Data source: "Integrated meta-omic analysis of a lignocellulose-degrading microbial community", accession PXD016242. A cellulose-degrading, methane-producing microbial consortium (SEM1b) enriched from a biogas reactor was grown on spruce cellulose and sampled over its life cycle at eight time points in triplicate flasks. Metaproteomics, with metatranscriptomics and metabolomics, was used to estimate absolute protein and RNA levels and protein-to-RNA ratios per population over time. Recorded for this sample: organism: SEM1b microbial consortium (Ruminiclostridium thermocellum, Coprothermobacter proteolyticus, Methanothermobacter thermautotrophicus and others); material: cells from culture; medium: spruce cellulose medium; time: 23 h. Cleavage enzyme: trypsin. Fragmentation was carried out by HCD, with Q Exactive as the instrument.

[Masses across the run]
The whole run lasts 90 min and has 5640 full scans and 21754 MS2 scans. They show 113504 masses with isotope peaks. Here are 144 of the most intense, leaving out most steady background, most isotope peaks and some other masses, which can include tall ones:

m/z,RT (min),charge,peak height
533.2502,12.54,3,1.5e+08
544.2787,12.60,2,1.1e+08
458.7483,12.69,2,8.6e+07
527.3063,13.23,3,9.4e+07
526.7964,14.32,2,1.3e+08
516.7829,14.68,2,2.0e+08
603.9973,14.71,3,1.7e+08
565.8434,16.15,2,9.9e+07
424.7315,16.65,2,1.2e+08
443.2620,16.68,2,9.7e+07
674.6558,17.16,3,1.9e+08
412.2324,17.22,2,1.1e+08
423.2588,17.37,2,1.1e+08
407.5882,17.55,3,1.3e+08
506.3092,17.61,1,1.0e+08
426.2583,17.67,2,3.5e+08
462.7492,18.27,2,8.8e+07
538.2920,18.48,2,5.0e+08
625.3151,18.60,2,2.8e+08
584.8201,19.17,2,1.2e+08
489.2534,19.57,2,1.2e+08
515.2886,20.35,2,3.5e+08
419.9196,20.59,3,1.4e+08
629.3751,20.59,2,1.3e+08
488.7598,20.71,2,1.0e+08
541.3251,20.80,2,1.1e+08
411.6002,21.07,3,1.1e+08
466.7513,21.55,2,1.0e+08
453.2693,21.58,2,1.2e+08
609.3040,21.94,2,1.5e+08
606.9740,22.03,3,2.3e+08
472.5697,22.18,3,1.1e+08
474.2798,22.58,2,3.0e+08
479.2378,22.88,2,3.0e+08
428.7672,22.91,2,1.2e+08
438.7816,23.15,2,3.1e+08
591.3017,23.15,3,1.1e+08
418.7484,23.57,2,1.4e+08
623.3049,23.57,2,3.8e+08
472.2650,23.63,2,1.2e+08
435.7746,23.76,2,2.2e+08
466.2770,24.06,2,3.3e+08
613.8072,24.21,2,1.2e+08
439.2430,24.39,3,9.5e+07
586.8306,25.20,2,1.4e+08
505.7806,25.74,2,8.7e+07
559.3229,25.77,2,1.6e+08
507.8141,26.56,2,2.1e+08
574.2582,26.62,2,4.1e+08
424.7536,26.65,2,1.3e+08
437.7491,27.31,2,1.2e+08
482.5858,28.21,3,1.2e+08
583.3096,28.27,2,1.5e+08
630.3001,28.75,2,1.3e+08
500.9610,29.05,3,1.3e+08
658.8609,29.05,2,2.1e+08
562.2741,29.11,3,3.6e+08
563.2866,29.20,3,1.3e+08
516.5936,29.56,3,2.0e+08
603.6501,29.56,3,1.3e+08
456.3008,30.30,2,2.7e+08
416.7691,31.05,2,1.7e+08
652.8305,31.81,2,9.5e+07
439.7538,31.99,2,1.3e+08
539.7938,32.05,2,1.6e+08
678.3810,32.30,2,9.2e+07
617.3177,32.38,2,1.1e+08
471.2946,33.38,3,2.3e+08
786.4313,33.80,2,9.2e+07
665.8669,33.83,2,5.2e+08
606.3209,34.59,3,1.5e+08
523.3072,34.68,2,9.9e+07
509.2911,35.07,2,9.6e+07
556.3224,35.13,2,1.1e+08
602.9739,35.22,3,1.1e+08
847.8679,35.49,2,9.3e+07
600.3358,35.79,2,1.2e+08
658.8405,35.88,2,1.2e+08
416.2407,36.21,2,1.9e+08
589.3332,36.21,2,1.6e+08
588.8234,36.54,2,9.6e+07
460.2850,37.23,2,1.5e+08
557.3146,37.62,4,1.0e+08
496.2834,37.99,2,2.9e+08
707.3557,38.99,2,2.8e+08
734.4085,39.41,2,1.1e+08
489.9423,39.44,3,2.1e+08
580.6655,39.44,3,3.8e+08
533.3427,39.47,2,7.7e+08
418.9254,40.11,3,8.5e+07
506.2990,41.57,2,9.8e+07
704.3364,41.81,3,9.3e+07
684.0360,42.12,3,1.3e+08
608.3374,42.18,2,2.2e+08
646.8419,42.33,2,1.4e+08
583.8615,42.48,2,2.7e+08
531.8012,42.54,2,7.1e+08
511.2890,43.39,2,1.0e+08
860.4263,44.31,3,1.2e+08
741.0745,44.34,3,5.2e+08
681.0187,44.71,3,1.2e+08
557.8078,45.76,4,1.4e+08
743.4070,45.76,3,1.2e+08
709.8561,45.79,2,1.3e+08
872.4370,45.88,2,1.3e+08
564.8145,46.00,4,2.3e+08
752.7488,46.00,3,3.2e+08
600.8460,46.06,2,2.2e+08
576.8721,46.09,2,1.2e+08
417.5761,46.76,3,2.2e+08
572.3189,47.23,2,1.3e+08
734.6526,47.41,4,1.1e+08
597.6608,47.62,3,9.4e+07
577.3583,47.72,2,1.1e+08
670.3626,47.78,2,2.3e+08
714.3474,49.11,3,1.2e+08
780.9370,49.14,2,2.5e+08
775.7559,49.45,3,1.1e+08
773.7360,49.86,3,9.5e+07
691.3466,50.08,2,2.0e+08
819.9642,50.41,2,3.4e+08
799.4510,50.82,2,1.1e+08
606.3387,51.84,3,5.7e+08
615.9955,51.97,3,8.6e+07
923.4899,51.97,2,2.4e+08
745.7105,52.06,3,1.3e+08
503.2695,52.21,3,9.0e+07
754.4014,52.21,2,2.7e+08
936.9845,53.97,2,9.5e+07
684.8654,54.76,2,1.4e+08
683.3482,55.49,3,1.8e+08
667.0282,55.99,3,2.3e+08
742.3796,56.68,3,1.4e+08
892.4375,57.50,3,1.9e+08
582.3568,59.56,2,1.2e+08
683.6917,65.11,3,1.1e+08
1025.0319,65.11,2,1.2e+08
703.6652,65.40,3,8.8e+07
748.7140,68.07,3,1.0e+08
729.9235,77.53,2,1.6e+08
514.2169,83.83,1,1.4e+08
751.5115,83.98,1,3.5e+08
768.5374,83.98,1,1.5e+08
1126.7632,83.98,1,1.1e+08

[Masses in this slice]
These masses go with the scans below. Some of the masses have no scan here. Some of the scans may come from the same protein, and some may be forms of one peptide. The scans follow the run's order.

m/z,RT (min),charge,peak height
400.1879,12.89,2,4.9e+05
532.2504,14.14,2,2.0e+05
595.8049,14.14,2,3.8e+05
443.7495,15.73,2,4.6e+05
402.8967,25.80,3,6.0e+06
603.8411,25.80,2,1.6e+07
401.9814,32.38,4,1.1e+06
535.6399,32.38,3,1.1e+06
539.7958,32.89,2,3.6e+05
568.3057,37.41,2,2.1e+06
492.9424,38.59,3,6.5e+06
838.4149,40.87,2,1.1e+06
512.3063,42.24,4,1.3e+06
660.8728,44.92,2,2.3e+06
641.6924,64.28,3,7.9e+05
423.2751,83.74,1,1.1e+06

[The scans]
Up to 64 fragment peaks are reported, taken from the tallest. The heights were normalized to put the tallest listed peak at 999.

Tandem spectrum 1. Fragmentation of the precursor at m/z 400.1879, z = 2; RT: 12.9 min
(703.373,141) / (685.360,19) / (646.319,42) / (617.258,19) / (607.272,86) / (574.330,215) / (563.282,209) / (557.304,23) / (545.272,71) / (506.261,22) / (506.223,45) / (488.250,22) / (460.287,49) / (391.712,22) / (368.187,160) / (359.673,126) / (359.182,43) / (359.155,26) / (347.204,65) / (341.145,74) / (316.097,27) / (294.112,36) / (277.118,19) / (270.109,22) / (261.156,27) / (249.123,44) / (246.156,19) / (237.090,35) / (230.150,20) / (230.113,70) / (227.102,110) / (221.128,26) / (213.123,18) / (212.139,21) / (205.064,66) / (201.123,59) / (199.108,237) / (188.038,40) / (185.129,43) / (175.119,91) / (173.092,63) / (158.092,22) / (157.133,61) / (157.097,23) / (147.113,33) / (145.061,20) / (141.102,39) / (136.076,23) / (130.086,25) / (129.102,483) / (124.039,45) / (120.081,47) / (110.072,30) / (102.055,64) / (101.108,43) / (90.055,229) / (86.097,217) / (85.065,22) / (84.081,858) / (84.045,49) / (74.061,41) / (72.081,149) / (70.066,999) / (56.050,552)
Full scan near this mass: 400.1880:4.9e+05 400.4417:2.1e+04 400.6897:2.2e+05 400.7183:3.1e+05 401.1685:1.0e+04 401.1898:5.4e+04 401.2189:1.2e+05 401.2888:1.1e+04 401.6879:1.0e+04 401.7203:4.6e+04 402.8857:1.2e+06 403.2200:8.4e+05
Ion assignments:
y1+ 90.055
y2+ 237.090
y3+ 294.112
b2+ 230.150
b4+ 506.261
b5+ 563.282
y2-CH4SO+ 173.092
y3-CH4SO+ 230.113
y4-CH4SO+ 359.155
y5-CH4SO+ 506.223
y6-CH4SO+ 607.272
b2-H2O+ 212.139
b2-NH3+ 213.123
b4-H2O+ 488.250
b5-H2O+ 545.272
b6-CH4SO+ 646.319
a1+ 101.108
precursor-CH4SO++ 368.187
imm(T) 74.061
imm(E-H2O) 84.045
imm(K-NH3) 84.081
imm(E) 102.055
imm(F) 120.081
Possible peptides:
1. KTFEGM(+15.99)A (confidence 0.90)

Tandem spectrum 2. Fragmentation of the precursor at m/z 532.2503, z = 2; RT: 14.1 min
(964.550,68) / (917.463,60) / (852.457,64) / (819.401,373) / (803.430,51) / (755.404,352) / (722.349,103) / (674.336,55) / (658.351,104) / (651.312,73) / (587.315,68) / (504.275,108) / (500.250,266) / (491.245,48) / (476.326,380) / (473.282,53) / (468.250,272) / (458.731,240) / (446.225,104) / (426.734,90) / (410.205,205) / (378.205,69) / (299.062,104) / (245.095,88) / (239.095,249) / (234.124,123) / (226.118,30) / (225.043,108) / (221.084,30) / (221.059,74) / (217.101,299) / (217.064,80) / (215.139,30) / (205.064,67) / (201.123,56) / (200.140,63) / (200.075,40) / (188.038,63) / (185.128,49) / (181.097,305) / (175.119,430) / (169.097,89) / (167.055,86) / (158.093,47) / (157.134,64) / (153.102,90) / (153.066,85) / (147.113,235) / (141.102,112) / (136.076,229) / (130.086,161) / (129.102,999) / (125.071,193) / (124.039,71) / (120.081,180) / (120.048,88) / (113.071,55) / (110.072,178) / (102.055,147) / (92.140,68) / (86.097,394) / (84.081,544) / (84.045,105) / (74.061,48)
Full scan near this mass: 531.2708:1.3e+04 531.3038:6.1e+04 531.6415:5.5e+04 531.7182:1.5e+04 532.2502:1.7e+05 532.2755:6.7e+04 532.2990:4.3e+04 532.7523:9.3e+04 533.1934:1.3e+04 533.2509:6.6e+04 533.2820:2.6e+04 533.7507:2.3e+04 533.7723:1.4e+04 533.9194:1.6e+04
Ion assignments:
y1+ 175.119
y4+ 504.275
y5+ 651.312
y6+ 722.349
y7+ 819.401
y7++ 410.205
y8++ 458.731
b2+ 245.095
y1-NH3+ 158.093
y5-CH4SO+ 587.315
y6-CH4SO+ 658.351
y7-CH4SO+ 755.404
y7-CH4SO++ 378.205
y8-CH4SO+ 852.457
y8-CH4SO++ 426.734
b2-CH4SO+ 181.097
a1+ 120.048
a2+ 217.101
precursor-CH4SO++ 500.250
imm(T) 74.061
imm(L/I) 86.097
Possible peptides:
1. M(+15.99)PPAM(+15.99)TLDR (confidence 0.99)

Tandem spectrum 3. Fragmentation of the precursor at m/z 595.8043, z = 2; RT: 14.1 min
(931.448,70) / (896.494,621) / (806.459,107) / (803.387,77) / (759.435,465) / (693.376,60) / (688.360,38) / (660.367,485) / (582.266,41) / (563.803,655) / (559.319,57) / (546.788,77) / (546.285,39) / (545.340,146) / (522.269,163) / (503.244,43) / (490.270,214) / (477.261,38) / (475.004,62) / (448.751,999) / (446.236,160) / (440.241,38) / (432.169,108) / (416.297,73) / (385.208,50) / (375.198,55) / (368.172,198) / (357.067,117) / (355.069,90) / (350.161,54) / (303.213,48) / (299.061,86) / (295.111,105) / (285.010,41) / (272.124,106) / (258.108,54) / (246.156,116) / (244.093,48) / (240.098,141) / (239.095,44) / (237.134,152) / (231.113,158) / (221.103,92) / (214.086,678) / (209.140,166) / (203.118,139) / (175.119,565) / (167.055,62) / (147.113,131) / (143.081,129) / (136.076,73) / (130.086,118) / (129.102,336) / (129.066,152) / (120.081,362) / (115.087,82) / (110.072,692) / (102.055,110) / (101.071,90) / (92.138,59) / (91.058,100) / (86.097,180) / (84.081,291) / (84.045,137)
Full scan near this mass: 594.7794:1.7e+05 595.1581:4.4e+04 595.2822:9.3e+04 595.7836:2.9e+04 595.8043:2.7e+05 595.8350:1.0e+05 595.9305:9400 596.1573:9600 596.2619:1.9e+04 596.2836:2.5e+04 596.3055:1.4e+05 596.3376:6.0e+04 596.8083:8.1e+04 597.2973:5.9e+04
Ion assignments:
y1+ 175.119
y2+ 303.213
y3+ 416.297
y4+ 545.340
y5+ 660.367
y6+ 759.435
y7+ 896.494
y7++ 448.751
y8++ 522.269
b2+ 295.111
b3+ 432.169
y7-NH3++ 440.241
y8-CH4SO++ 490.270
b2-CH4SO+ 231.113
b3-CH4SO+ 368.172
b5-CH4SO+ 582.266
precursor-CH4SO++ 563.803
int HV-CO 209.140
int HV 237.134
imm(E-H2O) 84.045
imm(K-NH3) 84.081
imm(L/I) 86.097
imm(E) 102.055
imm(H) 110.072
imm(F) 120.081
Possible peptides:
1. FM(+15.99)HVDELKR (confidence 0.99)
Probable second peptide in the scan: AAEIITSETKK, 2+, precursor 595.84. Ions: b2+ 143.081, y1+ 147.113, b3+ 272.124, b4+ 385.208, y6+ 693.376, y7+ 806.459

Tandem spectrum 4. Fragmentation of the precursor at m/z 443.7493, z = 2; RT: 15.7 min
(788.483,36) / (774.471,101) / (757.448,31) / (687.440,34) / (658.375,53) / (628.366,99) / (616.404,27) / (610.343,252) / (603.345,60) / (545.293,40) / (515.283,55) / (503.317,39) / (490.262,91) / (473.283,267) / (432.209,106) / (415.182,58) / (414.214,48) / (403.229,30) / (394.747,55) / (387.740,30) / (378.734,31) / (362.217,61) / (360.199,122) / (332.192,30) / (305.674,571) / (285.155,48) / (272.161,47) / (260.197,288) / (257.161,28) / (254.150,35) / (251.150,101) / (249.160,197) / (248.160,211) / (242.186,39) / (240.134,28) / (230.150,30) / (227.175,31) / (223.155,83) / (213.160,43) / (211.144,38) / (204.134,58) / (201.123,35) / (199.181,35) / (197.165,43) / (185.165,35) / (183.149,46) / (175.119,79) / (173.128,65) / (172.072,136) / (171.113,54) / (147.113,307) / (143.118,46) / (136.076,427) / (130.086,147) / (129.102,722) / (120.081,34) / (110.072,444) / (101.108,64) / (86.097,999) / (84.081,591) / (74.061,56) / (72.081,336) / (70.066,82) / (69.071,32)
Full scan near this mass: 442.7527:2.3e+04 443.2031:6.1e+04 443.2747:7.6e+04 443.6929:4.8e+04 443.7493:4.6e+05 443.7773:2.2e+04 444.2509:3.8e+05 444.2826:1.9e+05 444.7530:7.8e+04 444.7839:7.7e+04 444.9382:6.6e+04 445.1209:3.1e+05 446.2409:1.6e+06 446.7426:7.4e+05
Ion assignments:
y1+ 175.119
y3+ 360.199
y4+ 473.283
y5+ 610.343
y5++ 305.674
y6++ 362.217
b3+ 414.214
a2+ 249.160
int LH-CO 223.155
int LH 251.150
imm(L/I) 86.097
imm(H) 110.072
imm(Y) 136.076
Possible peptides:
1. YLHINAR (confidence 0.95)

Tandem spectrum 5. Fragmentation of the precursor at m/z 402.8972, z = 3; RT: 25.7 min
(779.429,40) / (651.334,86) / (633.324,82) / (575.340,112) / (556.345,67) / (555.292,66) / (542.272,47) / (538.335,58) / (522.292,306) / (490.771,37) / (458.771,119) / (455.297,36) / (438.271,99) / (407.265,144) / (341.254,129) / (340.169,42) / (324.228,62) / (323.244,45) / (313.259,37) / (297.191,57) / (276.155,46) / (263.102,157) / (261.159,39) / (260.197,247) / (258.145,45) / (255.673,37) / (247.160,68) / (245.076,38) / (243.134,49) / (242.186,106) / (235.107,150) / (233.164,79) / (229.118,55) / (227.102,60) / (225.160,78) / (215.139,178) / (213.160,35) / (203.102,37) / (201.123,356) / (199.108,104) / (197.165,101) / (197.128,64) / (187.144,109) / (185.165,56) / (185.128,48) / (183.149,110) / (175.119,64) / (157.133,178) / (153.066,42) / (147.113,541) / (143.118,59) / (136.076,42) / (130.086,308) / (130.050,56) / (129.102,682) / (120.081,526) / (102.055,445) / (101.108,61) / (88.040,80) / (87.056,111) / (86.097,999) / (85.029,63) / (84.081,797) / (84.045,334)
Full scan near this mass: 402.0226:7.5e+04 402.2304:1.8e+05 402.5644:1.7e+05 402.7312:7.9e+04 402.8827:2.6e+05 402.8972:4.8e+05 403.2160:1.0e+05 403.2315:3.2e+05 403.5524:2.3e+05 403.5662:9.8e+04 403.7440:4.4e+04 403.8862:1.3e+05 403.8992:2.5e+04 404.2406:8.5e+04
Ion assignments:
y1+ 147.113
y2+ 260.197
y3+ 407.265
y4+ 522.292
y5+ 651.334
b2+ 242.186
b3+ 341.254
b4+ 455.297
b5+ 556.345
y1-H2O+ 129.102
y1-NH3+ 130.086
y5-H2O+ 633.324
b2-NH3+ 225.160
b3-H2O+ 323.244
b3-NH3+ 324.228
b4-NH3+ 438.271
b5-H2O+ 538.335
a1+ 101.108
a3+ 313.259
int IV-CO 185.165
int IV 213.160
int FL-CO 233.164
int DF-CO 235.107
int ED 245.076
int FL 261.159
int DF 263.102
imm(E-H2O) 84.045
imm(K-NH3) 84.081
imm(L/I) 86.097
imm(N) 87.056
imm(D) 88.040
imm(E) 102.055
imm(F) 120.081
Possible peptides:
1. KIVNTEDFLK (confidence 0.99)

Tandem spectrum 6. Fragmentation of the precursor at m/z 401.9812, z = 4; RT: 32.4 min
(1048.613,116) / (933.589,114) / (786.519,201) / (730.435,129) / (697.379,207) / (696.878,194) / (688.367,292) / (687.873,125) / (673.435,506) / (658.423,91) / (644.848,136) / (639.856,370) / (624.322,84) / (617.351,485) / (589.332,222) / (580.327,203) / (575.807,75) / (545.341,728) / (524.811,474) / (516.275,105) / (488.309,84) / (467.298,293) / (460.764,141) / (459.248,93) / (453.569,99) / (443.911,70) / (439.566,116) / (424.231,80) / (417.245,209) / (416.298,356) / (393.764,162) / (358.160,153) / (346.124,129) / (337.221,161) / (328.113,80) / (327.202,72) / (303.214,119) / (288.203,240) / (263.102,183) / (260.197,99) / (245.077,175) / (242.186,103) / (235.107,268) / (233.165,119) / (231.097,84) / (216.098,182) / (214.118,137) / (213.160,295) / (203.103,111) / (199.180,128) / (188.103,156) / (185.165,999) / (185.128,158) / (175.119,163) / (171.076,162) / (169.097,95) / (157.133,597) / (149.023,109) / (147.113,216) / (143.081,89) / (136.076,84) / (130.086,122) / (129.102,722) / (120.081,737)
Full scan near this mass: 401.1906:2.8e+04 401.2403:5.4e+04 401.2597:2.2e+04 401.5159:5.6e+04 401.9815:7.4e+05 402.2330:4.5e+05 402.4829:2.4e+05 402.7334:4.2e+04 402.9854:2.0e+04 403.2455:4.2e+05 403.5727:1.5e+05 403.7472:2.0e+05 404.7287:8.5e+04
Ion assignments:
y1+ 147.113
y2+ 303.214
y3+ 416.298
y4+ 545.341
y5+ 673.435
y5++ 337.221
y6+ 786.519
y6++ 393.764
y7+ 933.589
y7++ 467.298
y8+ 1048.613
y8++ 524.811
y9++ 589.332
y10++ 639.856
y11++ 696.878
b2+ 213.160
b3+ 327.202
y1-H2O+ 129.102
y1-NH3+ 130.086
y9-H2O++ 580.327
y11-H2O++ 687.873
y11-NH3++ 688.367
a2+ 185.165
int NT-CO 188.103
int TE-CO 203.103
int VN 214.118
int NT 216.098
int TE 231.097
int DF-CO 235.107
int LK 242.186
int ED 245.077
int DF 263.102
int TED-H2O 328.113
int TED 346.124
imm(F) 120.081
y11++ 13C 697.379
Possible peptides:
1. IVNTEDFLKEIRK (confidence 0.99)

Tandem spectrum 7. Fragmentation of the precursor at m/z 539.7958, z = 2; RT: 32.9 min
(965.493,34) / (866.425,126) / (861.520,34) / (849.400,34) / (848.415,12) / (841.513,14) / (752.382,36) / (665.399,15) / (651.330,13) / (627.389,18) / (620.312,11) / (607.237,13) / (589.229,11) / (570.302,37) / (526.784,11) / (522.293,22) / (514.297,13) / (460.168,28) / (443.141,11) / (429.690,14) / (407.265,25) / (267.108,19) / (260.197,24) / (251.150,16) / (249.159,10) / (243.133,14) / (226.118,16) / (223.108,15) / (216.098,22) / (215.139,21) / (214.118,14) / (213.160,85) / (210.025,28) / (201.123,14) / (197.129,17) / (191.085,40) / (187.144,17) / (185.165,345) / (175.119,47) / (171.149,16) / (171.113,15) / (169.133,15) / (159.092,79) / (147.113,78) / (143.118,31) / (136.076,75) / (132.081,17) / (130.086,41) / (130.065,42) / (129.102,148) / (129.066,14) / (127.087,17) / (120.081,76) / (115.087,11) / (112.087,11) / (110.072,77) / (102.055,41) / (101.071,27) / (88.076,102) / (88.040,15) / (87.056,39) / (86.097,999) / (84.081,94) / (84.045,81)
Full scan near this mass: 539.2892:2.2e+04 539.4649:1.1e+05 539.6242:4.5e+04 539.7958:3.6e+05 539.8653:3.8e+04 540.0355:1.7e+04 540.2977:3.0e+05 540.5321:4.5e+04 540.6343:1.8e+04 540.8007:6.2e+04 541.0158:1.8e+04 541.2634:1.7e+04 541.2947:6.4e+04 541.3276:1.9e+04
Against scan 5, this peptide measures about 128.09 Da lighter. The peaks in common include scan 5's y1+, y2+, y3+, y4+ and y5+. Moved by the same mass: that scan's b3+ to 213.160 (b2+ here).
Ion assignments:
y1+ 147.113
y2+ 260.197
y3+ 407.265
y4+ 522.293
y5+ 651.330
y6+ 752.382
y7+ 866.425
y8+ 965.493
b2+ 213.160
y1-H2O+ 129.102
y1-NH3+ 130.086
y7-H2O+ 848.415
y7-NH3+ 849.400
a2+ 185.165
int VN 214.118
int NT 216.098
int NTED 460.168
imm(E-H2O) 84.045
imm(K-NH3) 84.081
imm(L/I) 86.097
imm(N) 87.056
imm(D) 88.040
imm(E) 102.055
imm(F) 120.081
Possible peptides:
1. IVNTEDFLK (confidence 0.99)

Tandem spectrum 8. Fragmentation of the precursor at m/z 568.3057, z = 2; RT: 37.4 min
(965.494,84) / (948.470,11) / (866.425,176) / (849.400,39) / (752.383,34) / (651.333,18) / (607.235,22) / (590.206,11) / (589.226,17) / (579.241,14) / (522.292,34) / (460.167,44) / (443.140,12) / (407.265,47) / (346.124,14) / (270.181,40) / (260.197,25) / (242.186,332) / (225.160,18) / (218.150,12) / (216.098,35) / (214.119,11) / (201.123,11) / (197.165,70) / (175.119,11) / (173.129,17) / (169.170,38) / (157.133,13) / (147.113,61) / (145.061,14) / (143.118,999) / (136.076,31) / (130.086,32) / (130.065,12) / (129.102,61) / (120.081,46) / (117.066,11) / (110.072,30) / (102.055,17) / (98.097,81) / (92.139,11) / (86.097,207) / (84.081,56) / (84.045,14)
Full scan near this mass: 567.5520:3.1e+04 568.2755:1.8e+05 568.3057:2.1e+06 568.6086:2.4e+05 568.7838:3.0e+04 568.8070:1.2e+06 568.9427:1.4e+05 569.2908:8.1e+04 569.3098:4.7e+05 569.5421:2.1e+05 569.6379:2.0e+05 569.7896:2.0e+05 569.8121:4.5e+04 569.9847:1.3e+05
Compared with scan 7, this peptide measures about 57.02 Da heavier. Shared peaks include that scan's y1+, y2+, y3+, y4+, y5+, y6+, y7+ and y8+. Shifted by that mass: that scan's b2+ to 270.181.
Ion assignments:
y1+ 147.113
y2+ 260.197
y3+ 407.265
y4+ 522.292
y5+ 651.333
y6+ 752.383
y7+ 866.425
y8+ 965.494
b2+ 270.181
y1-H2O+ 129.102
y1-NH3+ 130.086
y7-NH3+ 849.400
y8-NH3+ 948.470
a1+ 143.118
a2+ 242.186
int VN 214.119
int NT 216.098
int TED 346.124
int NTED 460.167
imm(E-H2O) 84.045
imm(K-NH3) 84.081
imm(L/I) 86.097
imm(E) 102.055
imm(F) 120.081
Possible peptides:
1. (+57.02)-IVNTEDFLK (confidence 0.85)
2. another sequence or form (confidence 0.15)

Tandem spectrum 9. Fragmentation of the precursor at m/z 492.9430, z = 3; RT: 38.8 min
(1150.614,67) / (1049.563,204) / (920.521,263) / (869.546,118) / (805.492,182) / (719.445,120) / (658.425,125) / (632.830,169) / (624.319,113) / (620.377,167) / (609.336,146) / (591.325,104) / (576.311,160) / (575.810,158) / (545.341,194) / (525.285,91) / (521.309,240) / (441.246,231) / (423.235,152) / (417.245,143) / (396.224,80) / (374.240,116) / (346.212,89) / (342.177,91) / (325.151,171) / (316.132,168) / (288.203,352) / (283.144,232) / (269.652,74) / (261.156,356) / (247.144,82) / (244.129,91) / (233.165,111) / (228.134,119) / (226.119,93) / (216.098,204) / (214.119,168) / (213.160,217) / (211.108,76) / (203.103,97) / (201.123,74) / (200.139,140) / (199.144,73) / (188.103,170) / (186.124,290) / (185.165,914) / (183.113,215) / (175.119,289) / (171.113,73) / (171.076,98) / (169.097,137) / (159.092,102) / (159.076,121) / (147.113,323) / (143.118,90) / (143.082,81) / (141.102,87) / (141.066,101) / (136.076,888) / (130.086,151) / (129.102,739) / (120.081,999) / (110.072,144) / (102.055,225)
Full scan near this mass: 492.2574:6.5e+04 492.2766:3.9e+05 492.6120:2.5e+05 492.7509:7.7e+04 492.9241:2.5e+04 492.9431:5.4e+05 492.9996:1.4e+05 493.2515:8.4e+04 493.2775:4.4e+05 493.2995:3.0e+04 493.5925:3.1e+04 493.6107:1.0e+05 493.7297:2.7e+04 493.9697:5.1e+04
Compared with scan 6, the neutral mass is about 128.09 Da lighter. The peaks in common include scan 6's b2+. Moved by the same mass: scan 6's y3+ to 288.203 (y2+ here), y4+ to 417.245 (y3+ here), y5+ to 545.341 (y4+ here), y6+ to 658.425 (y5+ here), y7+ to 805.492 (y6+ here).
Ion assignments:
y1+ 175.119
y2+ 288.203
y3+ 417.245
y4+ 545.341
y5+ 658.425
y6+ 805.492
y7+ 920.521
y8+ 1049.563
y8++ 525.285
y9+ 1150.614
y9++ 575.810
y10++ 632.830
b2+ 213.160
y10-NH3++ 624.319
a2+ 185.165
imm(E) 102.055
imm(F) 120.081
y9++ 13C 576.311
Possible peptides:
1. IVNTEDFLKEIR (confidence 0.99)
Probable second peptide in the scan: QVNVPAM(+15.99)VVFINK, 3+, precursor 492.28. Ions: y1+ 147.113, b2+ 228.134, y2+ 261.156, b3+ 342.177, y3+ 374.240, b4+ 441.246, y4+ 521.309, b6+ 609.336, y5+ 620.377, y6+ 719.445

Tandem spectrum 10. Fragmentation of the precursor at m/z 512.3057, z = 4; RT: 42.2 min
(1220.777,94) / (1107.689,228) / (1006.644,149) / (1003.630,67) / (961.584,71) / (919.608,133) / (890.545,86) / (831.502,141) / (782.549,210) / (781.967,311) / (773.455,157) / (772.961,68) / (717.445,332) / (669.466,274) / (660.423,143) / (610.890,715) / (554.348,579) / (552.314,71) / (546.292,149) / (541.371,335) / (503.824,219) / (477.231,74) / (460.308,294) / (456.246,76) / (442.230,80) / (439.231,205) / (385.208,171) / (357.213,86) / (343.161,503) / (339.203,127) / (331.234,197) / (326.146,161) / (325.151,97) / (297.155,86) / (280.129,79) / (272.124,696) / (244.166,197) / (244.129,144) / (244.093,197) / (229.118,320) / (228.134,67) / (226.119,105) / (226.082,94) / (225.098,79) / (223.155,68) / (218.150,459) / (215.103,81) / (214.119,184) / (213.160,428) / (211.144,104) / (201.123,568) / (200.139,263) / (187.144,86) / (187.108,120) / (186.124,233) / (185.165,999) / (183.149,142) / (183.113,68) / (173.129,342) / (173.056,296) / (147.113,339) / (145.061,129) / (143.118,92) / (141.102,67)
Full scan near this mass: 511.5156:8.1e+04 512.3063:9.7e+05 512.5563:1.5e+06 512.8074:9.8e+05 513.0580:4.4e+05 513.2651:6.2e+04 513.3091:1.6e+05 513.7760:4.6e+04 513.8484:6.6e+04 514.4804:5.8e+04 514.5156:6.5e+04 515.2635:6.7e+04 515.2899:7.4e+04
Ion assignments: none
Possible peptides: unknown

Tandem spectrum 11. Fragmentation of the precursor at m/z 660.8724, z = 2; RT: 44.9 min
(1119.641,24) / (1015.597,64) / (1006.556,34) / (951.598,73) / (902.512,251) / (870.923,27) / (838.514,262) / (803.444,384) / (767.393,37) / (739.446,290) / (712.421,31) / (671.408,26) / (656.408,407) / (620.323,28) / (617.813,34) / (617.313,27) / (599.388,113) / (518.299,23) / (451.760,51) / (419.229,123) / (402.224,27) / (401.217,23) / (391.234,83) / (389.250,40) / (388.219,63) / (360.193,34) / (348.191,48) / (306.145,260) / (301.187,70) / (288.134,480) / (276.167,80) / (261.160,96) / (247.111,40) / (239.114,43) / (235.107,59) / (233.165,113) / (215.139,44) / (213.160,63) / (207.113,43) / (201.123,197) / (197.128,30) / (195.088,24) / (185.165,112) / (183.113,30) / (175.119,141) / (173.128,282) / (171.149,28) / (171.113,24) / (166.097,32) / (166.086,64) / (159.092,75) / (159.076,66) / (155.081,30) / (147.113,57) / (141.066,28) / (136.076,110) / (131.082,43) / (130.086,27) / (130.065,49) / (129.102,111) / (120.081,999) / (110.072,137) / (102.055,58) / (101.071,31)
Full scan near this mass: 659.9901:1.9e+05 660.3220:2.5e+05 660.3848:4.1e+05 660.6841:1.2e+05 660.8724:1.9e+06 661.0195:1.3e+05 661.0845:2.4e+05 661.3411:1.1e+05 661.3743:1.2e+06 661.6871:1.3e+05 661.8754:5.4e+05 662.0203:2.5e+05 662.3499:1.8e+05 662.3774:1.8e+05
Ion assignments:
y1+ 175.119
y2+ 276.167
y3+ 389.250
y5+ 599.388
y6+ 656.408
y7+ 803.444
y7++ 402.224
y8+ 902.512
y8++ 451.760
y9+ 1015.597
b2+ 159.076
b3+ 306.145
b4+ 419.229
b5+ 518.299
y7-CH4SO+ 739.446
y8-CH4SO+ 838.514
y9-CH4SO+ 951.598
b2-H2O+ 141.066
b3-H2O+ 288.134
b4-H2O+ 401.217
a2+ 131.082
a4+ 391.234
int GP 155.081
int LV-CO 185.165
int LT-H2O 197.128
int SF-CO 207.113
int LV 213.160
int LT 215.139
int FL-CO 233.165
int SF 235.107
int VM(+15.99) 247.111
int FL 261.160
int SFL 348.191
int LVM(+15.99) 360.193
imm(F) 120.081
Possible peptides:
1. ASFLVM(+15.99)GPLLTR (confidence 0.99)
Probable second peptide in the scan: TVISTFGLISPGK, 2+, precursor 660.38. Ions: y1+ 147.113, b2+ 201.123, y3+ 301.187, y4+ 388.219, y7+ 671.408, y10+ 1006.556, y11+ 1119.641

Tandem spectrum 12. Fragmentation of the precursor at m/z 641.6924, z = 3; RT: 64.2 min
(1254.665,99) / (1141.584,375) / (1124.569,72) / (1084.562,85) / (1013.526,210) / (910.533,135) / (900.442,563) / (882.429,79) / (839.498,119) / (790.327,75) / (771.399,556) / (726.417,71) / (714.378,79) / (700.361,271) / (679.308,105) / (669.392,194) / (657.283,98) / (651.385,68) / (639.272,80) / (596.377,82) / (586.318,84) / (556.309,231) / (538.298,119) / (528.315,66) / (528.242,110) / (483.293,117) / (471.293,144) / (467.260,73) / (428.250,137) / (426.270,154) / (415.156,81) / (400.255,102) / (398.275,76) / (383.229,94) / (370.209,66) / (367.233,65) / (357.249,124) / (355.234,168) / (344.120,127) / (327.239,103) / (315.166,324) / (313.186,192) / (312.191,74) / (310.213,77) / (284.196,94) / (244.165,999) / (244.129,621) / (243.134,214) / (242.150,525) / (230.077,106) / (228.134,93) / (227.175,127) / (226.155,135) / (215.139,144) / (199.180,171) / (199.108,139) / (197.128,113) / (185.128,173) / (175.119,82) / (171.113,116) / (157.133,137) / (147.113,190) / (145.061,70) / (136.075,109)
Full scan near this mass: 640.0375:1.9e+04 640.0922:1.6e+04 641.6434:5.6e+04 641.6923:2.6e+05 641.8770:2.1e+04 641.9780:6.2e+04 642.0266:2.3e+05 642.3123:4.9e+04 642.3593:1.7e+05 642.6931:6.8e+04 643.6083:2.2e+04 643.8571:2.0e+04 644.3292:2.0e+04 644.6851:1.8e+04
Ion assignments: none
Possible peptides: not identified

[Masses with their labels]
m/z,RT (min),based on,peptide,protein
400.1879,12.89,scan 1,KTFEGM(+15.99)A,Isocitrate dehydrogenase [NADP] (A3DC45)
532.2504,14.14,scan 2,M(+15.99)PPAM(+15.99)TLDR,PAS/PAC sensor protein (A3DHD9)
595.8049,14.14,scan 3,FM(+15.99)HVDELKR,murA
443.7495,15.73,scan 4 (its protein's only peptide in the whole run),YLHINAR,Radical SAM domain protein (F4LTY7) (rests on one peptide)
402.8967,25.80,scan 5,KIVNTEDFLK,Isocitrate dehydrogenase [NADP] (A3DC45)
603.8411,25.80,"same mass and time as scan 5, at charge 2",KIVNTEDFLK,Isocitrate dehydrogenase [NADP] (A3DC45)
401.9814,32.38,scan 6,IVNTEDFLKEIRK,Isocitrate dehydrogenase [NADP] (A3DC45)
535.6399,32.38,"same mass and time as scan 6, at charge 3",IVNTEDFLKEIRK,Isocitrate dehydrogenase [NADP] (A3DC45)
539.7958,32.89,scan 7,IVNTEDFLK,Isocitrate dehydrogenase [NADP] (A3DC45)
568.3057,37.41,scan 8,(+57.02)-IVNTEDFLK,Isocitrate dehydrogenase [NADP] (A3DC45)
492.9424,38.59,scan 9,IVNTEDFLKEIR,Isocitrate dehydrogenase [NADP] (A3DC45)
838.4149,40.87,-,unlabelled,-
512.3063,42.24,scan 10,unlabelled,-
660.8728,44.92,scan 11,ASFLVM(+15.99)GPLLTR,murA
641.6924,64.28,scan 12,unlabelled,-
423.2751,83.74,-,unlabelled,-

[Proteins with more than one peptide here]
- Scans 1, 5, 6, 7, 8 and 9: 5 peptides of Isocitrate dehydrogenase [NADP] (Cthe_0285, A3DC45, Acetivibrio thermocellus). These scans cover residues 383-402 of its 402 residues.
- Scans 3 and 11: 2 peptides of UDP-N-acetylglucosamine 1-carboxyvinyltransferase (murA, A0A1H2R0B2, Tepidimicrobium xylanilyticum). These scans cover residues 94-105 and 332-340 of its 416 residues.